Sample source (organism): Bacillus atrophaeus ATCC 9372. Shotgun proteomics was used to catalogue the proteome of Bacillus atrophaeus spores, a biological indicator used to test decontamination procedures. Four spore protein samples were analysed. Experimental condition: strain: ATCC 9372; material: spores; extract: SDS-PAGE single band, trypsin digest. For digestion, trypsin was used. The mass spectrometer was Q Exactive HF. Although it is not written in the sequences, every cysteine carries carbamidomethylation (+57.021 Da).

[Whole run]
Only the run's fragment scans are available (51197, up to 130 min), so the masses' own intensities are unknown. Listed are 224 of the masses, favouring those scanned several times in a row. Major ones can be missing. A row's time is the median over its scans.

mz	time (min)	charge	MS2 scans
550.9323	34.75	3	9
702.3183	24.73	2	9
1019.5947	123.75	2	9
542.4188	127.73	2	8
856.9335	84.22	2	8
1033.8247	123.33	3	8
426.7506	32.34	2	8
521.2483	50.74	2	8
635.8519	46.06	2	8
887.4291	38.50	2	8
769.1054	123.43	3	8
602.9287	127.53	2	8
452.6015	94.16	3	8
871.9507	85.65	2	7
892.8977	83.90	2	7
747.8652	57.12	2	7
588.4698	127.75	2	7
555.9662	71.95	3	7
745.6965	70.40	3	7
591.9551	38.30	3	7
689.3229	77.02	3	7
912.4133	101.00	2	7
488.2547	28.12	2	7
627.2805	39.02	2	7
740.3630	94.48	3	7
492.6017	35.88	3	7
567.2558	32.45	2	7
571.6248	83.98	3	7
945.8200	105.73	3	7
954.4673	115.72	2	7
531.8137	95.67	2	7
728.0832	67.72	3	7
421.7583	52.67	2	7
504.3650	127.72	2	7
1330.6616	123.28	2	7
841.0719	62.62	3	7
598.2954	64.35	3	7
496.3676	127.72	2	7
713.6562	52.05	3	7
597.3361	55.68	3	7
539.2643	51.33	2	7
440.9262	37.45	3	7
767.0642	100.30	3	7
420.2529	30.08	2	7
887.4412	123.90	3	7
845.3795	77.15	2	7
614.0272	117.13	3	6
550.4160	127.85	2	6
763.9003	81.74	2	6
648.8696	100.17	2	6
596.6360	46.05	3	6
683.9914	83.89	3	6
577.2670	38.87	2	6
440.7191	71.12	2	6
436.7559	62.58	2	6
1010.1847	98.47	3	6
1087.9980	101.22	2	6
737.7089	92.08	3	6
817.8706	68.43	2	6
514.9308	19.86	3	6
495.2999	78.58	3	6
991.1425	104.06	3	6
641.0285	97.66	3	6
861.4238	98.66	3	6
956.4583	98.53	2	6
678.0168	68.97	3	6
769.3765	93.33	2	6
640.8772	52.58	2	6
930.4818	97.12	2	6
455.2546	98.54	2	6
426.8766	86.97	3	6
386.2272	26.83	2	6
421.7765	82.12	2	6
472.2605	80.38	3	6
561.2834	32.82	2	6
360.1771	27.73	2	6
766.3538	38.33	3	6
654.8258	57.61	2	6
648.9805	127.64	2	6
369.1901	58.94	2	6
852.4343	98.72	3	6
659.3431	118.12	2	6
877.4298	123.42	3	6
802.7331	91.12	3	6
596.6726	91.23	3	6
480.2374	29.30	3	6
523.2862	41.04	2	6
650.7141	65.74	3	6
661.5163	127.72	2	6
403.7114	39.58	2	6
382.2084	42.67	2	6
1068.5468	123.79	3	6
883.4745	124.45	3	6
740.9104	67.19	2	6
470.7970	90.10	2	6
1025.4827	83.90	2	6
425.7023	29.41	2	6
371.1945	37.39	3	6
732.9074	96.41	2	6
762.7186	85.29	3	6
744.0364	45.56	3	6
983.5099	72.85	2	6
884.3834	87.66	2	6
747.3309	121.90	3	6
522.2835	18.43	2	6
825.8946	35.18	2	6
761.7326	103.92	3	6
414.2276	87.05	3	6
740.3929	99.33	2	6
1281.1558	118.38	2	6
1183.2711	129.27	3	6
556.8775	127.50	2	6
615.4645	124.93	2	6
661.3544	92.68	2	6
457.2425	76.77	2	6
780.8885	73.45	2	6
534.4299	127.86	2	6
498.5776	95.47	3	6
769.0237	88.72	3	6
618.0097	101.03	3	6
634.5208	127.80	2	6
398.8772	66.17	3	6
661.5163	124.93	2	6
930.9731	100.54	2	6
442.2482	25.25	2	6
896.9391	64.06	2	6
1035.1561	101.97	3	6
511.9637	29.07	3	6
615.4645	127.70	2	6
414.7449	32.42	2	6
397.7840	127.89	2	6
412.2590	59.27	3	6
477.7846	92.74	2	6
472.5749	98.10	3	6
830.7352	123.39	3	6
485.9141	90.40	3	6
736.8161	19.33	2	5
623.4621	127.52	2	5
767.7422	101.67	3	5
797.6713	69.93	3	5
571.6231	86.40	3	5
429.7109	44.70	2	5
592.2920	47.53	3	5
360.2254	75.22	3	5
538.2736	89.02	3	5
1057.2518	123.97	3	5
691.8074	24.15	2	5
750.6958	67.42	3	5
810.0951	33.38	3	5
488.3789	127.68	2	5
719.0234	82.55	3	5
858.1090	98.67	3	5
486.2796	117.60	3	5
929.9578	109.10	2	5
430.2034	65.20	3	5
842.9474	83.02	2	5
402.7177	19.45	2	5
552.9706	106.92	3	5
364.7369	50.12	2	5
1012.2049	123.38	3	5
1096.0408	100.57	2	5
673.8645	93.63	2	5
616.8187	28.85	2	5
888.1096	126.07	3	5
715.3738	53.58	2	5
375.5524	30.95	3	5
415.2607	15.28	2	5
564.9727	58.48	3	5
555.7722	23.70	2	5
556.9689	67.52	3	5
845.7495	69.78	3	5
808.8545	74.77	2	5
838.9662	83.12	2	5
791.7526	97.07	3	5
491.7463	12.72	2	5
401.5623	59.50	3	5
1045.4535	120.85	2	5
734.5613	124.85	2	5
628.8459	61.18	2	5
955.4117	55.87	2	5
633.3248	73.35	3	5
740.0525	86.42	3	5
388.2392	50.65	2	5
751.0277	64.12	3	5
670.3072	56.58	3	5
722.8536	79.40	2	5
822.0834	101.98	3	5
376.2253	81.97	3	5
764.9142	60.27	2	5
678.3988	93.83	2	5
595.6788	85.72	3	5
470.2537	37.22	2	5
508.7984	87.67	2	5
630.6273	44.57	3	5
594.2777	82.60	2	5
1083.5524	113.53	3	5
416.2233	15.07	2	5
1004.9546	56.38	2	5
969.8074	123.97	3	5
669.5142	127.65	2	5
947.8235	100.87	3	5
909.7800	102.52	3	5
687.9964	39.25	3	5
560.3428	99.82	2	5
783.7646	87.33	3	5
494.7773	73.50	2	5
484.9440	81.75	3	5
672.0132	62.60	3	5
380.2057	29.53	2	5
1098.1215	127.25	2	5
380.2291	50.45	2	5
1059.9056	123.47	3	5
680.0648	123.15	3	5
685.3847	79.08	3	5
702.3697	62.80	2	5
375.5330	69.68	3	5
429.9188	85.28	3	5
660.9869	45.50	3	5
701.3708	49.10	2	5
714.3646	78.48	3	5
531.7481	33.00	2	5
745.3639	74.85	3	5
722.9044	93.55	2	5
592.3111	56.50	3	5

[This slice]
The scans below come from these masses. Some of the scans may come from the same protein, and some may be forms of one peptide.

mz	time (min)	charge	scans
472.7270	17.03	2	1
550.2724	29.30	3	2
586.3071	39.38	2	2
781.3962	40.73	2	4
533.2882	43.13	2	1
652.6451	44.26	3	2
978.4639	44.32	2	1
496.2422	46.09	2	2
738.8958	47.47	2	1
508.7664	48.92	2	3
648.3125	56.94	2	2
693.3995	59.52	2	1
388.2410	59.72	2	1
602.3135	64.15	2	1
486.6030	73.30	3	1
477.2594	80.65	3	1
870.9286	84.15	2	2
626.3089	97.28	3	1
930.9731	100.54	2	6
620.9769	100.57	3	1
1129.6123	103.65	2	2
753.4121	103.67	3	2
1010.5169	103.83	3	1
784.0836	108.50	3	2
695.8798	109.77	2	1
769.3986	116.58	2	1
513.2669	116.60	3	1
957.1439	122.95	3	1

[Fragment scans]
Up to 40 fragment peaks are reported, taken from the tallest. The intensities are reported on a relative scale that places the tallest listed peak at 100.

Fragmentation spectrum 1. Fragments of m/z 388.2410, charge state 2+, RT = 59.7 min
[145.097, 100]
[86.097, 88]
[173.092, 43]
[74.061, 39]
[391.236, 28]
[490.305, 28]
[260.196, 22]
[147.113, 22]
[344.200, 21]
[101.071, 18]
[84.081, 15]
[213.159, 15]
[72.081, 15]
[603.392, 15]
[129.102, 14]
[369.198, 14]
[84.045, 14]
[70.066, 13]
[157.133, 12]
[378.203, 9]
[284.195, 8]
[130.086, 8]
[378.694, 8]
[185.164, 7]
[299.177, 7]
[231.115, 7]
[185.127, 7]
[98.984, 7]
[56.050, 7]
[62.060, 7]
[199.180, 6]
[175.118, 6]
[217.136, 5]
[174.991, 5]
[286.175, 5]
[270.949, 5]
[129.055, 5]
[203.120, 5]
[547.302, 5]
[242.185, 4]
Labelled peaks: 147.11 y1 +K | 260.20 y2 +L | 391.24 y3 +M | 490.31 y4 +V | 603.39 y5 +I | 173.09 b2 +TA | 286.18 b3 +I | 129.10 y1-H2O | 130.09 y1-NH3 | 242.19 y2-H2O | 74.06 a1 | 145.10 a2 | 157.13 internal-AI-CO | 185.13 internal-AI | 185.16 internal-IV-CO | 203.12 internal-VM-CO | 213.16 internal-IV | 231.12 internal-VM | 284.20 internal-AIV | 344.20 internal-IVM | 72.08 imm V | 84.08 imm K-NH3 | 86.10 imm L/I
Possible sequences:
- TAIVMLK: secure, 99%
From: N-acetylmuramic acid 6-phosphate etherase (murQ, A0ABN3ZH25)

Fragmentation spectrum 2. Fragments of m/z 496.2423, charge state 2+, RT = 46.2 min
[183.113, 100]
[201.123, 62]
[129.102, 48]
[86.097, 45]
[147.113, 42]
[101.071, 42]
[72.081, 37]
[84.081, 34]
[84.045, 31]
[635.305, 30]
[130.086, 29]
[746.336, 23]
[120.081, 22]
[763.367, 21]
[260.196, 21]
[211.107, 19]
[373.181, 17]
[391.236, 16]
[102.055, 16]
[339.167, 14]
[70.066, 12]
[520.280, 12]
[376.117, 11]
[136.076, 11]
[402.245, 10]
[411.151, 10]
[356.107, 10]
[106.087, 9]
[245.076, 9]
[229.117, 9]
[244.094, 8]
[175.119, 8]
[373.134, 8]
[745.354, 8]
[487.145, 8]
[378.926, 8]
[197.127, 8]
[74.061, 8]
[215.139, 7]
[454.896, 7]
Labelled peaks: 147.11 y1 +K | 260.20 y2 +L | 391.24 y3 +M | 520.28 y4 +E | 635.31 y5 +D | 763.37 y6 +Q | 229.12 b2 +EV | 129.10 y1-H2O | 130.09 y1-NH3 | 745.35 y6-H2O | 746.34 y6-NH3 | 373.18 y6-H2O(2+) | 211.11 b2-H2O | 339.17 b3-H2O | 102.06 a1 | 201.12 a2 | 244.09 internal-QD | 245.08 internal-DE | 373.13 internal-QDE | 376.12 internal-DEM | 72.08 imm V | 84.05 imm E-H2O | 84.08 imm K-NH3 | 86.10 imm L/I | 101.07 imm Q
Possible sequences:
- EVQDEMLK: secure, 99%
From: 3-oxoacyl-[acyl-carrier-protein] reductase (BATR1942_05750, A0ABN3Z7Z1)

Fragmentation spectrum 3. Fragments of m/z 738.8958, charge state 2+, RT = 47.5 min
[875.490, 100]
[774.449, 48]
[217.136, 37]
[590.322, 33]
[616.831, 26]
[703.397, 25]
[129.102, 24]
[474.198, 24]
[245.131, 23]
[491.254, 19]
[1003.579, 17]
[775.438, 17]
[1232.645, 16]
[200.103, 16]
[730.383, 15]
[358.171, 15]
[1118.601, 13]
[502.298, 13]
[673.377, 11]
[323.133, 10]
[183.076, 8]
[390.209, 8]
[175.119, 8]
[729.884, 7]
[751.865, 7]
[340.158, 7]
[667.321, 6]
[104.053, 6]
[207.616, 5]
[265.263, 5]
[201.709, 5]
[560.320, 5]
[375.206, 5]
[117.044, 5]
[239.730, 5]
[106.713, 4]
Labelled peaks: 175.12 y1 +R | 390.21 y4 +GAS | 491.25 y5 +T | 590.32 y6 +V | 703.40 y7 +I | 774.45 y8 +A | 875.49 y9 +T | 1003.58 y10 +K | 502.30 y10(2+) | 1118.60 y11 +D | 1232.65 y12 +N | 616.83 y12(2+) | 673.38 y13(2+) +L | 245.13 b2 +ML | 474.20 b4 +ND | 217.14 a2 | 729.88 precursor-H2O(2+) | 730.38 precursor-NH3(2+) | 358.17 internal-NDK | 104.05 imm M
Possible sequences:
- MLNDKTAIVTGASR: secure, 99%
From: 3-oxoacyl-[acyl-carrier-protein] reductase (BATR1942_05750, A0ABN3Z7Z1)

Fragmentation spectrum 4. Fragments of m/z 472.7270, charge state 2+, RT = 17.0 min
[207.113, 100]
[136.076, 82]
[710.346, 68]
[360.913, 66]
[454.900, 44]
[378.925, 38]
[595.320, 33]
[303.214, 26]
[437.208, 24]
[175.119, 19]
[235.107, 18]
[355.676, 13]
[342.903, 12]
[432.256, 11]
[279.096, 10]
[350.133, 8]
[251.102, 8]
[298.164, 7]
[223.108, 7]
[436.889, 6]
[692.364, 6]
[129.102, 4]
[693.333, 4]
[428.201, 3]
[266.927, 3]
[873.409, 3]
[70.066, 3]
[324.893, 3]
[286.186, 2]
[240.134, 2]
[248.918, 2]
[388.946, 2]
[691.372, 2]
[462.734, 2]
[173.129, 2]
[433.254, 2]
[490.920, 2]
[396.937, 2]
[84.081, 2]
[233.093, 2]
Labelled peaks: 175.12 y1 +R | 303.21 y2 +K | 432.26 y3 +E | 595.32 y4 +Y | 298.16 y4(2+) | 710.35 y5 +D | 355.68 y5(2+) | 873.41 y6 +Y | 437.21 y6(2+) | 235.11 b2 +AY | 350.13 b3 +D | 286.19 y2-NH3 | 428.20 y6-H2O(2+) | 207.11 a2 | 251.10 internal-YD-CO | 279.10 internal-YD | 84.08 imm K-NH3 | 136.08 imm Y
Possible sequences:
- AYDYEKR: secure, 99%
From: DUF308 domain-containing protein (BATR1942_10850, A0ABM5LYY5)

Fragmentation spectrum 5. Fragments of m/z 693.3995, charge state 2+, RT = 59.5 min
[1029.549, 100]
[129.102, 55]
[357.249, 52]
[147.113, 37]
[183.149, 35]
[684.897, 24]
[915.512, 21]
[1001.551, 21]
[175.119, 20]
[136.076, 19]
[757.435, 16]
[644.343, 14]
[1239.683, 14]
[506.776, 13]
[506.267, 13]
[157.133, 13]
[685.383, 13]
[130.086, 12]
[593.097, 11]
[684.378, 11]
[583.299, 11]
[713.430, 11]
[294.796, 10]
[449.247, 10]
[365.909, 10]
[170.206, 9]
Labelled peaks: 147.11 y1 +K | 357.25 y3 +PI | 644.34 b5 | 757.44 b6 +L | 915.51 b8 +GT | 1029.55 b9 +N | 1239.68 b11 +PI | 129.10 y1-H2O | 130.09 y1-NH3 | 449.25 b8-H2O(2+) | 506.27 b9-H2O(2+) | 1001.55 a9 | 136.08 imm Y
Possible sequences:
- RPNYILGTNPIK: probable, 90%
From: Regulator of YycFG (BATR1942_18285, A0ABM5M327)

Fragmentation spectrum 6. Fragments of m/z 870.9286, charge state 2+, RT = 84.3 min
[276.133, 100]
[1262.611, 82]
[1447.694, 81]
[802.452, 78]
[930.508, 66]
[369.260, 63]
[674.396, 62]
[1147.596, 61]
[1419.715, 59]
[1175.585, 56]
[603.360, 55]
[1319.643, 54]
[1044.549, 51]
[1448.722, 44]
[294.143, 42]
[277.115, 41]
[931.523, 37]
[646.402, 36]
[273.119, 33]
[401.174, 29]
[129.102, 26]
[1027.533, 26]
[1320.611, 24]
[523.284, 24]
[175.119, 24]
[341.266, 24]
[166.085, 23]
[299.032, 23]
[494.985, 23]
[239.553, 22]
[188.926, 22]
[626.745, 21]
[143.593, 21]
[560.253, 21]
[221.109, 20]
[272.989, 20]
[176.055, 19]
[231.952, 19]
Labelled peaks: 166.09 y1 +F | 294.14 y2 +Q | 369.26 b3 +RLV | 603.36 b5 +SF | 674.40 b6 +A | 802.45 b7 +Q | 930.51 b8 +Q | 1044.55 b9 +N | 1175.59 b10 +M | 1262.61 b11 +S | 1319.64 b12 +G | 1447.69 b13 +Q | 276.13 y2-H2O | 277.12 y2-NH3 | 1027.53 b9-NH3 | 341.27 a3 | 646.40 a6 | 1147.60 a10 | 1419.72 a13 | 273.12 internal-SGQ | 401.17 internal-SGQQ
Possible sequences:
- RLVSFAQQNMSGQQF: secure, 99%
From: Small acid-soluble spore protein (Alpha-type SASP) (BATR1942_12520, A0ABM5M0D1)

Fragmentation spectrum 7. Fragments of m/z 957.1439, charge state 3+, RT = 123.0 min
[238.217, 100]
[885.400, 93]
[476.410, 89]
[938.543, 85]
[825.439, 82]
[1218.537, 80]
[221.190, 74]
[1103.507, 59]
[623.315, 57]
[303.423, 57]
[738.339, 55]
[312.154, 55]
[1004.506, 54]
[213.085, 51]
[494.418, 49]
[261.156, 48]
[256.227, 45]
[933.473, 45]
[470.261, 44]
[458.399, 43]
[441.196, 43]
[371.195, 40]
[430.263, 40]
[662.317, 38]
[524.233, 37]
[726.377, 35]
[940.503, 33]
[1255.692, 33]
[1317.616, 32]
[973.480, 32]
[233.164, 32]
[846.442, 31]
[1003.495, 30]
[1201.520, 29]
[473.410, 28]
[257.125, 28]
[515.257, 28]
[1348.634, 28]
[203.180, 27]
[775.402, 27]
Labelled peaks: 261.16 y2 +NK | 623.32 y5 +SFQ | 738.34 y6 +D | 885.40 y7 +F | 1103.51 y9 +FA | 1218.54 y10 +D | 1317.62 y11 +V | 371.20 b4 | 470.26 b5 +V | 726.38 b7 +QQ | 825.44 b8 +V | 938.54 b9 +L | 1201.52 y10-NH3 | 312.15 internal-PDV | 441.20 internal-PDVE
Possible sequences:
- VAEAVQQVLPDVETAVDFAFDSFQNK as its M+2 isotope: probable, 90%
From: N-acetylmuramic acid 6-phosphate etherase (murQ, A0ABN3ZH25)

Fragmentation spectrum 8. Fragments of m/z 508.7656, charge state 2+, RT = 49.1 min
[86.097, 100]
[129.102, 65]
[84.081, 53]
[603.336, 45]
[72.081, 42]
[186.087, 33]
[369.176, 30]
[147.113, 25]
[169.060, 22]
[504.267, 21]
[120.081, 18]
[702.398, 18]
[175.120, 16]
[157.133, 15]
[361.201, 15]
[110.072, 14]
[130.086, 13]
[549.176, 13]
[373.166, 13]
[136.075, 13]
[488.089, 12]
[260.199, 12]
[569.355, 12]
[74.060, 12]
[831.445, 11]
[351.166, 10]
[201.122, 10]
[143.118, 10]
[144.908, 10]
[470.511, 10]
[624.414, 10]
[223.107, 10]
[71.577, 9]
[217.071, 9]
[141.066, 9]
Labelled peaks: 147.11 y1 +K | 260.20 y2 +I | 504.27 y4 +DE | 603.34 y5 +V | 702.40 y6 +V | 831.45 y7 +E | 186.09 b2 +AN | 129.10 y1-H2O | 130.09 y1-NH3 | 169.06 b2-NH3 | 72.08 imm V | 84.08 imm K-NH3 | 86.10 imm L/I
Possible sequences:
- ANEVVDEIK: secure, 99%
From: 3-oxoacyl-[acyl-carrier-protein] reductase (BATR1942_05750, A0ABN3Z7Z1)

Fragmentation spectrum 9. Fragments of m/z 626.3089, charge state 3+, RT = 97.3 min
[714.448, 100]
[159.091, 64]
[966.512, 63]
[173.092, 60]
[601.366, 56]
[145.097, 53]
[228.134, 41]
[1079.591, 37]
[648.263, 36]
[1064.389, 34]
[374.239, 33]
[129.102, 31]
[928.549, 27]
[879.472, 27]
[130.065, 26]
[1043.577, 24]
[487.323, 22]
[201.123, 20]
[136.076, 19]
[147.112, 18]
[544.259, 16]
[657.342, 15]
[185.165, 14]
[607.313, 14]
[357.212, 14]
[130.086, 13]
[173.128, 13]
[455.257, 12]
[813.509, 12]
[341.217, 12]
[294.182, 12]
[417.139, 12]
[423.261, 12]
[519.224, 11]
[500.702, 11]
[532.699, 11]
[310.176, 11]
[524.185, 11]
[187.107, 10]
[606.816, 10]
Labelled peaks: 147.11 y1 +K | 374.24 y3 +NL | 487.32 y4 +I | 601.37 y5 +N | 714.45 y6 +I | 813.51 y7 +V | 928.55 y8 +D | 1043.58 y9 +D | 519.22 b4 | 648.26 b5 +E | 1064.39 b8 +WDD | 532.70 b8(2+) | 129.10 y1-H2O | 130.09 y1-NH3 | 357.21 y3-NH3 | 606.82 y10-NH3(2+) | 524.19 b8-NH3(2+) | 228.13 internal-IN | 341.22 internal-INI | 417.14 internal-WDD | 455.26 internal-ININ | 159.09 imm W | 607.31 y10-NH3(2+) 13C
Possible sequences:
- M[Oxidation]KENEWDDVININLK: secure, 99%
From: 3-oxoacyl-[acyl-carrier-protein] reductase (BATR1942_05750, A0ABN3Z7Z1)

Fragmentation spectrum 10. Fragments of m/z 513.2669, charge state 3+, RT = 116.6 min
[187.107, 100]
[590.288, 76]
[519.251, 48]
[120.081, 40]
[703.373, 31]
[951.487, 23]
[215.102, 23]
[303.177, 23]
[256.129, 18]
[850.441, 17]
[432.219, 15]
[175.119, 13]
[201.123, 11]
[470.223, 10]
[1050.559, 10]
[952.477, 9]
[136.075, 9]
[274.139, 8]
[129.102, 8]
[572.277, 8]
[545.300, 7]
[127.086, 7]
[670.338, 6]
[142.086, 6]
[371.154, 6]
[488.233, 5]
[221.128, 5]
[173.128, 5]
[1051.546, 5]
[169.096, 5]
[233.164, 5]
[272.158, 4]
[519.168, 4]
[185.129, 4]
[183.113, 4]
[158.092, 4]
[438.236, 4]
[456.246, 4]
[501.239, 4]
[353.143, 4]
Labelled peaks: 175.12 y1 +R | 303.18 y3 +GA | 432.22 y4 +E | 519.25 y5 +S | 590.29 y6 +A | 703.37 y7 +L | 850.44 y8 +F | 951.49 y9 +T | 1050.56 y10 +V | 215.10 b2 +DV | 488.23 b5 +SSV | 158.09 y1-NH3 | 501.24 y5-H2O | 572.28 y6-H2O | 371.15 b4-H2O | 470.22 b5-H2O | 670.34 b7-H2O | 187.11 a2 | 274.14 a3 | 173.13 internal-VT-CO | 183.11 internal-VT-H2O | 185.13 internal-LA | 201.12 internal-VT | 272.16 internal-LAS | 120.08 imm F
Possible sequences:
- DVSSVVTFLASEGAR: secure, 99%
From: 3-oxoacyl-[acyl-carrier-protein] reductase (BATR1942_05750, A0ABN3Z7Z1)

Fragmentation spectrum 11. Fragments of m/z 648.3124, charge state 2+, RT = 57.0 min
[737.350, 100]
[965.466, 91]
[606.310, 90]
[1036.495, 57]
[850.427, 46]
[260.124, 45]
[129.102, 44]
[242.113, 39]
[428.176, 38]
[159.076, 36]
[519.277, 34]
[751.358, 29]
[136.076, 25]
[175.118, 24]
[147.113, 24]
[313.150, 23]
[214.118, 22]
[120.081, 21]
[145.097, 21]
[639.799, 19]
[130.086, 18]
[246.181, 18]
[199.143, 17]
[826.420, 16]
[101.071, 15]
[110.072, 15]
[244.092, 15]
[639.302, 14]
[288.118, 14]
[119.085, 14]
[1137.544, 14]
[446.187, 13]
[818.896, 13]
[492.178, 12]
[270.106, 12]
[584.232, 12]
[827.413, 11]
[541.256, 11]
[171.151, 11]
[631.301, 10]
Labelled peaks: 147.11 y1 +K | 246.18 y2 +V | 519.28 y5 +GSE | 606.31 y6 +S | 737.35 y7 +M | 850.43 y8 +L | 965.47 y9 +D | 1036.50 y10 +A | 1137.54 y11 +T | 159.08 b2 +TG | 260.12 b3 +T | 446.19 b5 +AD | 129.10 y1-H2O | 130.09 y1-NH3 | 242.11 b3-H2O | 313.15 b4-H2O | 428.18 b5-H2O | 541.26 b6-H2O | 639.30 precursor-H2O(2+) | 639.80 precursor-NH3(2+) | 270.11 internal-TAD-H2O | 288.12 internal-TAD
Possible sequences:
- TGTADLMSGSEVK: secure, 99%
From: Regulator of YycFG (BATR1942_18285, A0ABM5M327)

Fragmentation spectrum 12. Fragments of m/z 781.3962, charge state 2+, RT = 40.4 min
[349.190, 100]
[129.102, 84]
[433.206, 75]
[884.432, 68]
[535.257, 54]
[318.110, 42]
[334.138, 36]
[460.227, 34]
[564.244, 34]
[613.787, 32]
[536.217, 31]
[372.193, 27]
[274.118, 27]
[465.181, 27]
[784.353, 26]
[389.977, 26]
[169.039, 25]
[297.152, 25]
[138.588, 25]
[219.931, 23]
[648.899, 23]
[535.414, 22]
Labelled peaks: -
Possible sequences: none found

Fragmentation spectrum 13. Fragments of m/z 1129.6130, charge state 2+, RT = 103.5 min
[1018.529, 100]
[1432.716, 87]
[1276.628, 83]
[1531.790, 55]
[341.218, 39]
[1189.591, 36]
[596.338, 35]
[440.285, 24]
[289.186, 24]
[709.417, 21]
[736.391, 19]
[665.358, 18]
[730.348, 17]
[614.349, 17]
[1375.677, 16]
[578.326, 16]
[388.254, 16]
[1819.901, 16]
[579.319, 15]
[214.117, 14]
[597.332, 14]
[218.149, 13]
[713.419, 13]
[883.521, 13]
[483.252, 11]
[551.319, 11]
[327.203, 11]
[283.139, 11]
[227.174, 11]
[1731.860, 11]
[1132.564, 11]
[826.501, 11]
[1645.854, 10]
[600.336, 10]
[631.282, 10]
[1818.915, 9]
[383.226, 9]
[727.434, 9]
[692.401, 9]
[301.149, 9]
Labelled peaks: 218.15 y2 +AK | 289.19 y3 +A | 388.25 y4 +V | 551.32 y5 +Y | 665.36 y6 +N | 736.39 y7 +A | 1018.53 y10 +PGQ | 1132.56 y11 +N | 1189.59 y12 +G | 1276.63 y13 +S | 1375.68 y14 +V | 1432.72 y15 +G | 1531.79 y16 +V | 1818.92 y19 +SSI | 227.17 b2 +II | 341.22 b3 +N | 440.29 b4 +V | 614.35 b6 +SS | 727.43 b7 +I | 826.50 b8 +V | 883.52 b9 +G | 596.34 b6-H2O | 709.42 b7-H2O | 214.12 internal-NV | 283.14 internal-PGQ | 301.15 internal-NVS | 327.20 internal-INV | 631.28 internal-PGQANY
Possible sequences:
- IINVSSIVGVSGNPGQANYVAAK: secure, 99%
From: 3-oxoacyl-[acyl-carrier-protein] reductase (BATR1942_05750, A0ABN3Z7Z1)

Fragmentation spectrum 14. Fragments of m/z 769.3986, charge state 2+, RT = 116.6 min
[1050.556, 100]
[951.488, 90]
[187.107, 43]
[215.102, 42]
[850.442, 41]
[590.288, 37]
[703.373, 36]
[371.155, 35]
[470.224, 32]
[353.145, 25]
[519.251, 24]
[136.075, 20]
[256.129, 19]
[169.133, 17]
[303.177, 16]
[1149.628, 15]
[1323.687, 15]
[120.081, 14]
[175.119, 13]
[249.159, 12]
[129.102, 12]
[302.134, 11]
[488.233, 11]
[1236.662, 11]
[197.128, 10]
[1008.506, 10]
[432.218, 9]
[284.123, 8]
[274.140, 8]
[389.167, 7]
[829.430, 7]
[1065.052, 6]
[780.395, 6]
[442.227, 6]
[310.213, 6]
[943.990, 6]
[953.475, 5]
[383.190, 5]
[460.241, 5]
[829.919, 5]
Same neutral mass as scan 10, in a different charge state and at about the same time. Recurring here: that scan's y3, y4, y5, y6, y7, y8, y9 and y10.
Labelled peaks: 175.12 y1 +R | 303.18 y3 +GA | 432.22 y4 +E | 519.25 y5 +S | 590.29 y6 +A | 703.37 y7 +L | 850.44 y8 +F | 951.49 y9 +T | 1050.56 y10 +V | 1149.63 y11 +V | 1236.66 y12 +S | 1323.69 y13 +S | 215.10 b2 +DV | 302.13 b3 +S | 389.17 b4 +S | 488.23 b5 +V | 284.12 b3-H2O | 371.16 b4-H2O | 470.22 b5-H2O | 187.11 a2 | 274.14 a3 | 460.24 a5 | 120.08 imm F
Possible sequences:
- DVSSVVTFLASEGAR: secure, 99%
From: 3-oxoacyl-[acyl-carrier-protein] reductase (BATR1942_05750, A0ABN3Z7Z1)

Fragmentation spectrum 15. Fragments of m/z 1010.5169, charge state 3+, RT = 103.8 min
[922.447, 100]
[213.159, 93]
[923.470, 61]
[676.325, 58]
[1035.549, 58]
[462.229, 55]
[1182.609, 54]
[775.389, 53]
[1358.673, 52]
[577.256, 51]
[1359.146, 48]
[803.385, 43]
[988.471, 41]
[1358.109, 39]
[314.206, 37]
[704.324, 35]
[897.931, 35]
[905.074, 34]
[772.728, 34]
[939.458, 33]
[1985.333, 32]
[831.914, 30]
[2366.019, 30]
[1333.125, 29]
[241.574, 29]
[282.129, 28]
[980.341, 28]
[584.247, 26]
Labelled peaks: 462.23 y4 | 577.26 y5 +D | 676.33 y6 +V | 775.39 y7 +V | 1035.55 y9 +LF | 1182.61 y10 +F | 939.46 y24(3+) | 213.16 b2 +VL | 314.21 b3 +T | 988.47 b17-H2O(2+) | 704.32 internal-PGKEYE
Possible sequences:
- VLTPGKEYEVKNETEEFLFVVDNSNK as its M+1 isotope: probable, 85%
From: YozC (BATR1942_08320, A0ABN3ZDR6)

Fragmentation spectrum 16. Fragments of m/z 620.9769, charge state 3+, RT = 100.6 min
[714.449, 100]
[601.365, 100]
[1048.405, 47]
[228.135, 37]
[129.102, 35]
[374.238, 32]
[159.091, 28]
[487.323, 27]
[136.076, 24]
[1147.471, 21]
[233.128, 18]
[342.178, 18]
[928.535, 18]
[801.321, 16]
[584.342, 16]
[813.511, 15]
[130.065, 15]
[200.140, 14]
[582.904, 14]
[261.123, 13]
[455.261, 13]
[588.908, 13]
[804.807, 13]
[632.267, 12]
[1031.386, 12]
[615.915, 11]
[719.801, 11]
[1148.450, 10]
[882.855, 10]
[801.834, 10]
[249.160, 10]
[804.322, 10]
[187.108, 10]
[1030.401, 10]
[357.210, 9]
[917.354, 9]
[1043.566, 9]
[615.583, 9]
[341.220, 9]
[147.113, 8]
Compared with scan 9, this peptide measures about 16.00 Da lighter. Shared peaks include scan 9's y1, y3, y4, y5, y6, y7, y8 and y9. Shifted by that mass: scan 9's b5 to 632.27, b8 to 1048.41.
Labelled peaks: 147.11 y1 +K | 374.24 y3 +NL | 487.32 y4 +I | 601.37 y5 +N | 714.45 y6 +I | 813.51 y7 +V | 928.54 y8 +D | 1043.57 y9 +D | 632.27 b5 | 1048.41 b8 +WDD | 1147.47 b9 +V | 129.10 y1-H2O | 357.21 y3-NH3 | 584.34 y5-NH3 | 801.32 b6-NH3 | 1030.40 b8-H2O | 1031.39 b8-NH3 | 200.14 internal-IN-CO | 228.14 internal-IN | 341.22 internal-INI | 342.18 internal-NIN | 455.26 internal-ININ | 159.09 imm W
Possible sequences:
- MKENEWDDVININLK: secure, 99%
From: 3-oxoacyl-[acyl-carrier-protein] reductase (BATR1942_05750, A0ABN3Z7Z1)

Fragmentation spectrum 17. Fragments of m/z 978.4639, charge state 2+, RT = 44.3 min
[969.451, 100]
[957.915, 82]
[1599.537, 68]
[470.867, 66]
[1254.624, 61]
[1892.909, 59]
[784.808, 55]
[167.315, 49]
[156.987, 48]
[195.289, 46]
Labelled peaks: 1254.62 y11 | 784.81 b15(2+) | 969.45 precursor-H2O(2+)
Possible sequences:
- ASEGIEDHEEAGVEDLKK: uncertain, 60%
From: N-acetylmuramic acid 6-phosphate etherase (murQ, A0ABN3ZH25), if the peptide is right

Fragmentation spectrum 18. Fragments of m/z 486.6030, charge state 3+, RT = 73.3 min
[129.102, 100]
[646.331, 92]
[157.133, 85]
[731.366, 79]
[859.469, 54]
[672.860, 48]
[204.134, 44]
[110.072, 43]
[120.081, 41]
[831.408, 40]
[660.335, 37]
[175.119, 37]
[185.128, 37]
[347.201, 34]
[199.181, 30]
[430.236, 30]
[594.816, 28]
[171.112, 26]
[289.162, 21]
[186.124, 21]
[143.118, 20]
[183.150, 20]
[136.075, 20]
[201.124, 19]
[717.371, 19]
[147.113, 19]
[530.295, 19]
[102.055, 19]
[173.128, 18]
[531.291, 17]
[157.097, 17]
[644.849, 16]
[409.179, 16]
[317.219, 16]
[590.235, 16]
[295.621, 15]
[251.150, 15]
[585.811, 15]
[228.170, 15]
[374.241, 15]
Labelled peaks: 175.12 y1 +R | 289.16 y2 +N | 531.29 y4 +LE | 660.34 y5 +E | 731.37 y6 +A | 859.47 y7 +K | 430.24 y7(2+) | 530.30 y9(2+) +TV | 594.82 y10(2+) +E | 672.86 y12(2+) +GV | 171.11 b2 +LG | 585.81 y10-H2O(2+) | 143.12 a2 | 102.06 imm E
Possible sequences:
- LGVETVKAELENR: secure, 99%
From: Sulfite reductase [NADPH] hemoprotein beta-component (cysI, A0ABM5M115)

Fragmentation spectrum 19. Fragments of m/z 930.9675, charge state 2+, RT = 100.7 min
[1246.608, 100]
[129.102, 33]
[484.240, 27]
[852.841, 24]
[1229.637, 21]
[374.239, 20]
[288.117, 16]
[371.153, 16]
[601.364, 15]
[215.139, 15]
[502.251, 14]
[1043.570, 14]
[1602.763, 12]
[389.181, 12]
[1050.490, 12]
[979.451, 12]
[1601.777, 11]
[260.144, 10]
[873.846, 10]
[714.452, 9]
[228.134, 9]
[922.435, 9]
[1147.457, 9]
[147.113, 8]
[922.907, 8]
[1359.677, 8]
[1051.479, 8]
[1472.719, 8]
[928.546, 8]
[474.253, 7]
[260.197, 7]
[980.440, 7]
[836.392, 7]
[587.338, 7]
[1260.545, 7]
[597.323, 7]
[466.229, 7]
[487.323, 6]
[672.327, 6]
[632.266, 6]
Same neutral mass as scan 16, at another charge and at about the same time. Recurring here: that scan's b9, y1, y3, y4, y5, y6, y8 and y9.
Labelled peaks: 147.11 y1 +K | 260.20 y2 +L | 374.24 y3 +N | 487.32 y4 +I | 601.36 y5 +N | 714.45 y6 +I | 928.55 y8 +DV | 1043.57 y9 +D | 1229.64 y10 +W | 1472.72 y12 +NE | 1601.78 y13 +E | 260.14 b2 +MK | 389.18 b3 +E | 632.27 b5 +NE | 1147.46 b9 | 1260.55 b10 +I | 129.10 y1-H2O | 922.44 precursor-NH3(2+)
Possible sequences:
- MKENEWDDVININLK: probable, 90%
From: 3-oxoacyl-[acyl-carrier-protein] reductase (BATR1942_05750, A0ABN3Z7Z1)

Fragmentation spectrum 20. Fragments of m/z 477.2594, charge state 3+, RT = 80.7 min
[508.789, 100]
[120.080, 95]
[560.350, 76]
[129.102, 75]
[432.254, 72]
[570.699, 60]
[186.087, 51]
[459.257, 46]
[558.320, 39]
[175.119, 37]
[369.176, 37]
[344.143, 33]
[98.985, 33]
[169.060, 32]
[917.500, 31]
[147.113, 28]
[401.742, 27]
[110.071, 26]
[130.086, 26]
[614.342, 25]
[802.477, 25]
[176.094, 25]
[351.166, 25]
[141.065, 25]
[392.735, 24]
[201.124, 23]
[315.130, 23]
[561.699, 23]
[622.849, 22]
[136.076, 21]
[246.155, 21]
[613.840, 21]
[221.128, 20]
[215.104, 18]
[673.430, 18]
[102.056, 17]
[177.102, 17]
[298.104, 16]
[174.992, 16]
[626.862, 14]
Compared with scan 8, the neutral mass is about 413.24 Da heavier. Shared peaks include that scan's b2. Shifted by that mass: scan 8's y1 to 560.35 (y5 here), y2 to 673.43 (y6 here), y4 to 917.50 (y8 here).
Labelled peaks: 175.12 y1 +R | 432.25 y4 +SLG | 560.35 y5 +K | 673.43 y6 +I | 802.48 y7 +E | 401.74 y7(2+) | 917.50 y8 +D | 459.26 y8(2+) | 508.79 y9(2+) +V | 558.32 y10(2+) +V | 622.85 y11(2+) +E | 186.09 b2 +AN | 315.13 b3 +E | 392.74 y7-H2O(2+) | 613.84 y11-H2O(2+) | 169.06 b2-NH3 | 298.10 b3-NH3 | 201.12 internal-SL | 215.10 internal-VD | 344.14 internal-VDE | 102.06 imm E | 614.34 y11-H2O(2+) 13C
Possible sequences:
- ANEVVDEIKSLGR: secure, 99%
From: 3-oxoacyl-[acyl-carrier-protein] reductase (BATR1942_05750, A0ABN3Z7Z1)

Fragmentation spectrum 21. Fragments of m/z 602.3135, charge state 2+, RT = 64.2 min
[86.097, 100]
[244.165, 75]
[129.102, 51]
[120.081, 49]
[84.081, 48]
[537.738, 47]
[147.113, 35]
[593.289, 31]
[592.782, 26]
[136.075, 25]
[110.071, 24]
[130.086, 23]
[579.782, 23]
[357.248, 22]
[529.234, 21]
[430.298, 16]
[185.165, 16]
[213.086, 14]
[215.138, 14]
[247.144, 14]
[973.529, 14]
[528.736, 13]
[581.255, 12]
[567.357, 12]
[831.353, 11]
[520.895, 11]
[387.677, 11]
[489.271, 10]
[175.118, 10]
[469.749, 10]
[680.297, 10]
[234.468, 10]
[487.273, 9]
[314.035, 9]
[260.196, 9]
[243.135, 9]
Labelled peaks: 147.11 y1 +K | 260.20 y2 +L | 430.30 y4 +GI | 567.36 y5 +H | 973.53 y8 +FQM | 487.27 y8(2+) | 831.35 b7 | 129.10 y1-H2O | 130.09 y1-NH3 | 213.09 b2-H2O | 84.08 imm K-NH3 | 86.10 imm L/I | 110.07 imm H | 120.08 imm F
Possible sequences:
- ETFQMHGILK: secure, 99%
From: Sulfite reductase [NADPH] hemoprotein beta-component (cysI, A0ABM5M115)

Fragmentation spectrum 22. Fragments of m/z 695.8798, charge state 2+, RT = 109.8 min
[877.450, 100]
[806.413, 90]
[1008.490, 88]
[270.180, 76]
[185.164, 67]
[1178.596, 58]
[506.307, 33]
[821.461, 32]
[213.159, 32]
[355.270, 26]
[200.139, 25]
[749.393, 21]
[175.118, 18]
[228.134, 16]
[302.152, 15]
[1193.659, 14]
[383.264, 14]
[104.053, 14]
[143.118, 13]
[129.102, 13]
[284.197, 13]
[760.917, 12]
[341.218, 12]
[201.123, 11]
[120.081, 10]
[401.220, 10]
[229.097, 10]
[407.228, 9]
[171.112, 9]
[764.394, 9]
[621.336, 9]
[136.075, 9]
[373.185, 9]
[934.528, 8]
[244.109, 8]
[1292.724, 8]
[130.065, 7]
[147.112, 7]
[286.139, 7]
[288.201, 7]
Labelled peaks: 175.12 y1 +R | 288.20 y2 +L | 506.31 y4 +AF | 621.34 y5 +D | 749.39 y7 +GA | 806.41 y8 +G | 877.45 y9 +A | 1008.49 y10 +M | 1178.60 y12 +GL | 213.16 b2 +VI | 270.18 b3 +G | 383.26 b4 +L | 185.16 a2 | 355.27 a4 | 143.12 internal-IG-CO | 171.11 internal-IG | 284.20 internal-IGL | 302.15 internal-GLM | 104.05 imm M | 120.08 imm F
Possible sequences:
- VIGLMAGGADAFLR: secure, 99%
From: N-acetylmuramic acid 6-phosphate etherase (murQ, A0ABN3ZH25)

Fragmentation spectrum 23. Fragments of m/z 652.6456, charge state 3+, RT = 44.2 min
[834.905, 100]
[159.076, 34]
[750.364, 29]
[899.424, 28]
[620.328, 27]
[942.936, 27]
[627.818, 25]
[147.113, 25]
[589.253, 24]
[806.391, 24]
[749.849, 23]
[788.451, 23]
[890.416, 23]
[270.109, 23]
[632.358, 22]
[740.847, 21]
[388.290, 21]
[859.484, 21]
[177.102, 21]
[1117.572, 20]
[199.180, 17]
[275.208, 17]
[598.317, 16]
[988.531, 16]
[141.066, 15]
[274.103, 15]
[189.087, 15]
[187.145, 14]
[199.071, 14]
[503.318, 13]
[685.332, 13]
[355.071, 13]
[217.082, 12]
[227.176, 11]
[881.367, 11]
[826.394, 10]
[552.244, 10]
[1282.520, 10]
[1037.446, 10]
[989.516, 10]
Labelled peaks: 147.11 y1 +K | 275.21 y2 +K | 388.29 y3 +L | 503.32 y4 +D | 632.36 y5 +E | 788.45 y7 +GV | 859.48 y8 +A | 988.53 y9 +E | 1117.57 y10 +E | 627.82 y11(2+) +H | 685.33 y12(2+) +D | 749.85 y13(2+) +E | 806.39 y14(2+) +I | 834.91 y15(2+) +G | 899.42 y16(2+) +E | 942.94 y17(2+) +S | 159.08 b2 +AS | 740.85 y13-H2O(2+) | 826.39 y15-NH3(2+) | 890.42 y16-H2O(2+) | 141.07 b2-H2O | 270.11 b3-H2O | 189.09 internal-SE-CO | 199.07 internal-SE-H2O | 217.08 internal-SE | 274.10 internal-SEG
Possible sequences:
- ASEGIEDHEEAGVEDLKK: secure, 99%
From: N-acetylmuramic acid 6-phosphate etherase (murQ, A0ABN3ZH25)

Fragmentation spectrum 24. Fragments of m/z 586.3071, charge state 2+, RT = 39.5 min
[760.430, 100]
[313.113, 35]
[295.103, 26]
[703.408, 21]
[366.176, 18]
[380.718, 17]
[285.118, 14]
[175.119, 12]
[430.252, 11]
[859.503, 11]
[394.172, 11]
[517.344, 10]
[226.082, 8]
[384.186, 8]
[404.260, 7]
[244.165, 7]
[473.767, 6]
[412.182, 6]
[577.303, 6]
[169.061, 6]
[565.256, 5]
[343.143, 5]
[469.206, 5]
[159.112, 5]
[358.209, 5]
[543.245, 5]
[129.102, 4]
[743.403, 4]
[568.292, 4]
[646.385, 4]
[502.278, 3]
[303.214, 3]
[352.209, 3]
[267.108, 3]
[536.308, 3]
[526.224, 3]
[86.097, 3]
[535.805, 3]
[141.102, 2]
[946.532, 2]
Labelled peaks: 175.12 y1 +R | 303.21 y2 +K | 404.26 y3 +T | 517.34 y4 +I | 646.39 y5 +E | 703.41 y6 +G | 352.21 y6(2+) | 760.43 y7 +G | 380.72 y7(2+) | 859.50 y8 +V | 430.25 y8(2+) | 946.53 y9 +S | 473.77 y9(2+) | 502.28 y10(2+) +G | 169.06 b2 +AN[Ammonia-loss] | 226.08 b3 +G | 313.11 b4 +S | 412.18 b5 +V | 469.21 b6 +G | 526.22 b7 +G | 743.40 y7-NH3 | 295.10 b4-H2O | 394.17 b5-H2O | 285.12 a4 | 384.19 a5 | 577.30 precursor-H2O(2+) | 86.10 imm L/I
Possible sequences:
- AN[Ammonia-loss]GSVGGEITKR: favoured, 75%
From: Small acid-soluble spore protein (Alpha-type SASP) (BATR1942_12520, A0ABM5M0D1), if the peptide is right

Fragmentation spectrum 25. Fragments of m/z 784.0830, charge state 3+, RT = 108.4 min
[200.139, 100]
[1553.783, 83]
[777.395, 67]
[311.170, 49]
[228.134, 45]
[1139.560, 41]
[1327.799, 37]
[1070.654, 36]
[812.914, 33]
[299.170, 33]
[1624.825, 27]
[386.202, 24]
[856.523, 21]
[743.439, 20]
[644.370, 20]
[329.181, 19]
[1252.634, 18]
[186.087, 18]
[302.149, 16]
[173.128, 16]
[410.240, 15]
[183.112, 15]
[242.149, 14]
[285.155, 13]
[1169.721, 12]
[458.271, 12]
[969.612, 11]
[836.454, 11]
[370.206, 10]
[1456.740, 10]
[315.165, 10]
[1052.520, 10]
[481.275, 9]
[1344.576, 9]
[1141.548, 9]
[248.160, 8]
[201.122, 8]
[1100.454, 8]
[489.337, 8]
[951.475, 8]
Labelled peaks: 248.16 y2 +TK | 489.34 y4 +KL | 836.45 y7 +MTD | 951.48 y8 +D | 1052.52 y9 +T | 1139.56 y10 +S | 1252.63 y11 +I | 1456.74 y13 +GF | 1553.78 y14 +P | 777.40 y14(2+) | 1624.83 y15 +A | 812.91 y15(2+) | 228.13 b2 +NI | 329.18 b3 +T | 311.17 b3-H2O | 410.24 b4-H2O | 200.14 a2 | 173.13 internal-TV-CO | 183.11 internal-TV-H2O | 186.09 internal-NA | 201.12 internal-TV | 285.16 internal-VNA | 302.15 internal-PGF | 315.17 internal-TVN | 370.21 internal-NAIA | 386.20 internal-TVNA
Possible sequences:
- NITVNAIAPGFISTDMTDKLTK: secure, 99%
From: 3-oxoacyl-[acyl-carrier-protein] reductase (BATR1942_05750, A0ABN3Z7Z1)
Probably co-isolated: LQGTVTLLVSVSPVR, charge 2, m/z 784.97; its peaks: 242.15 b2 | 299.17 b3 | 458.27 y4 | 644.37 y6 | 743.44 y7 | 856.52 y8 | 969.61 y9 | 1070.65 y10 | 1169.72 y11

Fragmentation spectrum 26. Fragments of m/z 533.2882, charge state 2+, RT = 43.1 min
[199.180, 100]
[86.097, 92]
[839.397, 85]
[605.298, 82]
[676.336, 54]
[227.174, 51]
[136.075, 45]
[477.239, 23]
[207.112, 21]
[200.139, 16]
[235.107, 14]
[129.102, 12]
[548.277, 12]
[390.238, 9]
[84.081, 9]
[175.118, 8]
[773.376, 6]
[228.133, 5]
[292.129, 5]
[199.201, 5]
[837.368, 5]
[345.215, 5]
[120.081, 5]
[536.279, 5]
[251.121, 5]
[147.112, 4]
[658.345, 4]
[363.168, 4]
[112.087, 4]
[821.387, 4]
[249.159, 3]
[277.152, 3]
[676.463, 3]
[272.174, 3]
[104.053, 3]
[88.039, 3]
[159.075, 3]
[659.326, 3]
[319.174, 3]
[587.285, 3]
Labelled peaks: 175.12 y1 +R | 319.17 y3 +SG | 477.24 y5 +GT | 548.28 y6 +A | 605.30 y7 +G | 676.34 y8 +A | 839.40 y9 +Y | 227.17 b2 +LI | 390.24 b3 +Y | 587.29 y7-H2O | 821.39 y9-H2O | 199.18 a2 | 159.08 internal-GT | 207.11 internal-YA-CO | 235.11 internal-YA | 249.16 internal-IY-CO | 277.15 internal-IY | 292.13 internal-YAG | 363.17 internal-YAGA | 86.10 imm L/I | 112.09 imm R-NH3 | 136.08 imm Y
Possible sequences:
- LIYAGAGTSGR: secure, 99%
From: N-acetylmuramic acid 6-phosphate etherase (murQ, A0ABN3ZH25)

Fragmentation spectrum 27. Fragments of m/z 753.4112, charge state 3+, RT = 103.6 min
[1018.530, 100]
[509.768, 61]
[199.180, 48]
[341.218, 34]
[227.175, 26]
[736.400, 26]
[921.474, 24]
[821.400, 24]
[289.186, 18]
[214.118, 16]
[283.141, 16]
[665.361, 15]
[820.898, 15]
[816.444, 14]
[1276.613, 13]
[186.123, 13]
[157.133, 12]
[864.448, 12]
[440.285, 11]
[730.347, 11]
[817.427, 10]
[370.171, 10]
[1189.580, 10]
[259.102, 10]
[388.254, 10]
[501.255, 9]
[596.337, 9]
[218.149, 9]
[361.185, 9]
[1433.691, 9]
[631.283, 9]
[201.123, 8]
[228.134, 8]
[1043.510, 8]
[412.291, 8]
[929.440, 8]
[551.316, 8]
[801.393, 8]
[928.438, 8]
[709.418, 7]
Same neutral mass as scan 13, in a different charge state and at about the same time. The peaks in common include scan 13's y3, y4, y5, y6, y7, y10, y12 and y13.
Labelled peaks: 218.15 y2 +AK | 289.19 y3 +A | 388.25 y4 +V | 551.32 y5 +Y | 665.36 y6 +N | 736.40 y7 +A | 864.45 y8 +Q | 921.47 y9 +G | 1018.53 y10 +P | 509.77 y10(2+) | 1189.58 y12 +GN | 1276.61 y13 +S | 227.18 b2 +II | 341.22 b3 +N | 440.29 b4 +V | 201.12 y2-NH3 | 501.26 y10-NH3(2+) | 596.34 b6-H2O | 709.42 b7-H2O | 199.18 a2 | 412.29 a4 | 186.12 internal-NV-CO | 214.12 internal-NV | 228.13 internal-IN | 259.10 internal-SGN | 283.14 internal-PGQ | 631.28 internal-PGQANY
Possible sequences:
- IINVSSIVGVSGNPGQANYVAAK: secure, 99%
From: 3-oxoacyl-[acyl-carrier-protein] reductase (BATR1942_05750, A0ABN3Z7Z1)

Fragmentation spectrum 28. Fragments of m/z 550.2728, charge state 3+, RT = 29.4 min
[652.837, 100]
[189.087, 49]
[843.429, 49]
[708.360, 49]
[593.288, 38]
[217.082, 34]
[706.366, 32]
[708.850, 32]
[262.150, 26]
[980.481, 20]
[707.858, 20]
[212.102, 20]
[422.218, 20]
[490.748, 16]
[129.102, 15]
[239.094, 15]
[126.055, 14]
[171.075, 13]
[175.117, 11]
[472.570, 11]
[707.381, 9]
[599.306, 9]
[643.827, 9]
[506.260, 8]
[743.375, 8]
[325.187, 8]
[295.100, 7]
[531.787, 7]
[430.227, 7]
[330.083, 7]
Labelled peaks: 175.12 y1 +R | 262.15 y2 +S | 593.29 y5 +TTE | 706.37 y6 +L | 843.43 y7 +H | 422.22 y7(2+) | 980.48 y8 +H | 490.75 y8(2+) | 652.84 y11(2+) +PNI | 217.08 b2 +SE | 643.83 y11-H2O(2+) | 707.86 y12-H2O(2+) | 708.36 y12-NH3(2+) | 189.09 a2 | 212.10 internal-PN | 325.19 internal-PNI | 599.31 internal-PNIHH
Possible sequences:
- SEQPNIHHLTTESR: secure, 99%
From: N-acetylmuramic acid 6-phosphate etherase (murQ, A0ABN3ZH25)

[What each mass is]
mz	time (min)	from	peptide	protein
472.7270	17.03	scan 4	AYDYEKR	DUF308 domain-containing protein (A0ABM5LYY5)
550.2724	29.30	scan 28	SEQPNIHHLTTESR	murQ
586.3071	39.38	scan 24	AN[Ammonia-loss]GSVGGEITKR (uncertain)	Small acid-soluble spore protein (Alpha-type SASP) (A0ABM5M0D1), if the peptide is right
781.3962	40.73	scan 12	no label	-
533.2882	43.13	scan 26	LIYAGAGTSGR	murQ
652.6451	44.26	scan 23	ASEGIEDHEEAGVEDLKK	murQ
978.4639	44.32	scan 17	ASEGIEDHEEAGVEDLKK (uncertain)	murQ, if the peptide is right
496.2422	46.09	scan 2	EVQDEMLK	3-oxoacyl-[acyl-carrier-protein] reductase (A0ABN3Z7Z1)
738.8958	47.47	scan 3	MLNDKTAIVTGASR	3-oxoacyl-[acyl-carrier-protein] reductase (A0ABN3Z7Z1)
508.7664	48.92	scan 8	ANEVVDEIK	3-oxoacyl-[acyl-carrier-protein] reductase (A0ABN3Z7Z1)
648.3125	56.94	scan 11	TGTADLMSGSEVK	Regulator of YycFG (A0ABM5M327)
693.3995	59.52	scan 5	RPNYILGTNPIK	Regulator of YycFG (A0ABM5M327)
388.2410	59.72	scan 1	TAIVMLK	murQ
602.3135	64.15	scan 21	ETFQMHGILK	cysI
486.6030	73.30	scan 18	LGVETVKAELENR	cysI
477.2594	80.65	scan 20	ANEVVDEIKSLGR	3-oxoacyl-[acyl-carrier-protein] reductase (A0ABN3Z7Z1)
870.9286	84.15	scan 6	RLVSFAQQNMSGQQF	Small acid-soluble spore protein (Alpha-type SASP) (A0ABM5M0D1)
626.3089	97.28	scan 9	M[Oxidation]KENEWDDVININLK	3-oxoacyl-[acyl-carrier-protein] reductase (A0ABN3Z7Z1)
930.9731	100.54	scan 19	MKENEWDDVININLK	3-oxoacyl-[acyl-carrier-protein] reductase (A0ABN3Z7Z1)
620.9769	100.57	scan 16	MKENEWDDVININLK	3-oxoacyl-[acyl-carrier-protein] reductase (A0ABN3Z7Z1)
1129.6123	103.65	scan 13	IINVSSIVGVSGNPGQANYVAAK	3-oxoacyl-[acyl-carrier-protein] reductase (A0ABN3Z7Z1)
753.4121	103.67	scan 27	IINVSSIVGVSGNPGQANYVAAK	3-oxoacyl-[acyl-carrier-protein] reductase (A0ABN3Z7Z1)
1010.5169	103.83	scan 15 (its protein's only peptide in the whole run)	VLTPGKEYEVKNETEEFLFVVDNSNK as its M+1 isotope	YozC (A0ABN3ZDR6) (rests on one peptide)
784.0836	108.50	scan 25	NITVNAIAPGFISTDMTDKLTK	3-oxoacyl-[acyl-carrier-protein] reductase (A0ABN3Z7Z1)
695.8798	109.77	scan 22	VIGLMAGGADAFLR	murQ
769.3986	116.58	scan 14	DVSSVVTFLASEGAR	3-oxoacyl-[acyl-carrier-protein] reductase (A0ABN3Z7Z1)
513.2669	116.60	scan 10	DVSSVVTFLASEGAR	3-oxoacyl-[acyl-carrier-protein] reductase (A0ABN3Z7Z1)
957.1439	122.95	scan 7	VAEAVQQVLPDVETAVDFAFDSFQNK as its M+2 isotope	murQ

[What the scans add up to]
- Scans 1, 7, 22, 23, 26 and 28: 6 peptides of N-acetylmuramic acid 6-phosphate etherase (murQ, A0ABN3ZH25). These scans cover residues 2-15, 41-66, 69-79, 99-130 and 270-276 of its 305 residues. Scan 17 may belong here too.
- Scans 2, 3, 8, 9, 10, 13, 14, 16, 19, 20, 25 and 27: 8 peptides of 3-oxoacyl-[acyl-carrier-protein] reductase (BATR1942_05750, A0ABN3Z7Z1). These scans cover residues 1-14, 42-54, 101-115, 136-158, 176-205 and 217-231 of its 246 residues.
- Scans 5 and 11: 2 peptides of Regulator of YycFG (BATR1942_18285, A0ABM5M327). These scans cover residues 364-388 of its 450 residues.
- Scans 18 and 21: 2 peptides of Sulfite reductase [NADPH] hemoprotein beta-component (cysI, A0ABM5M115). These scans cover residues 115-124 and 315-327 of its 573 residues.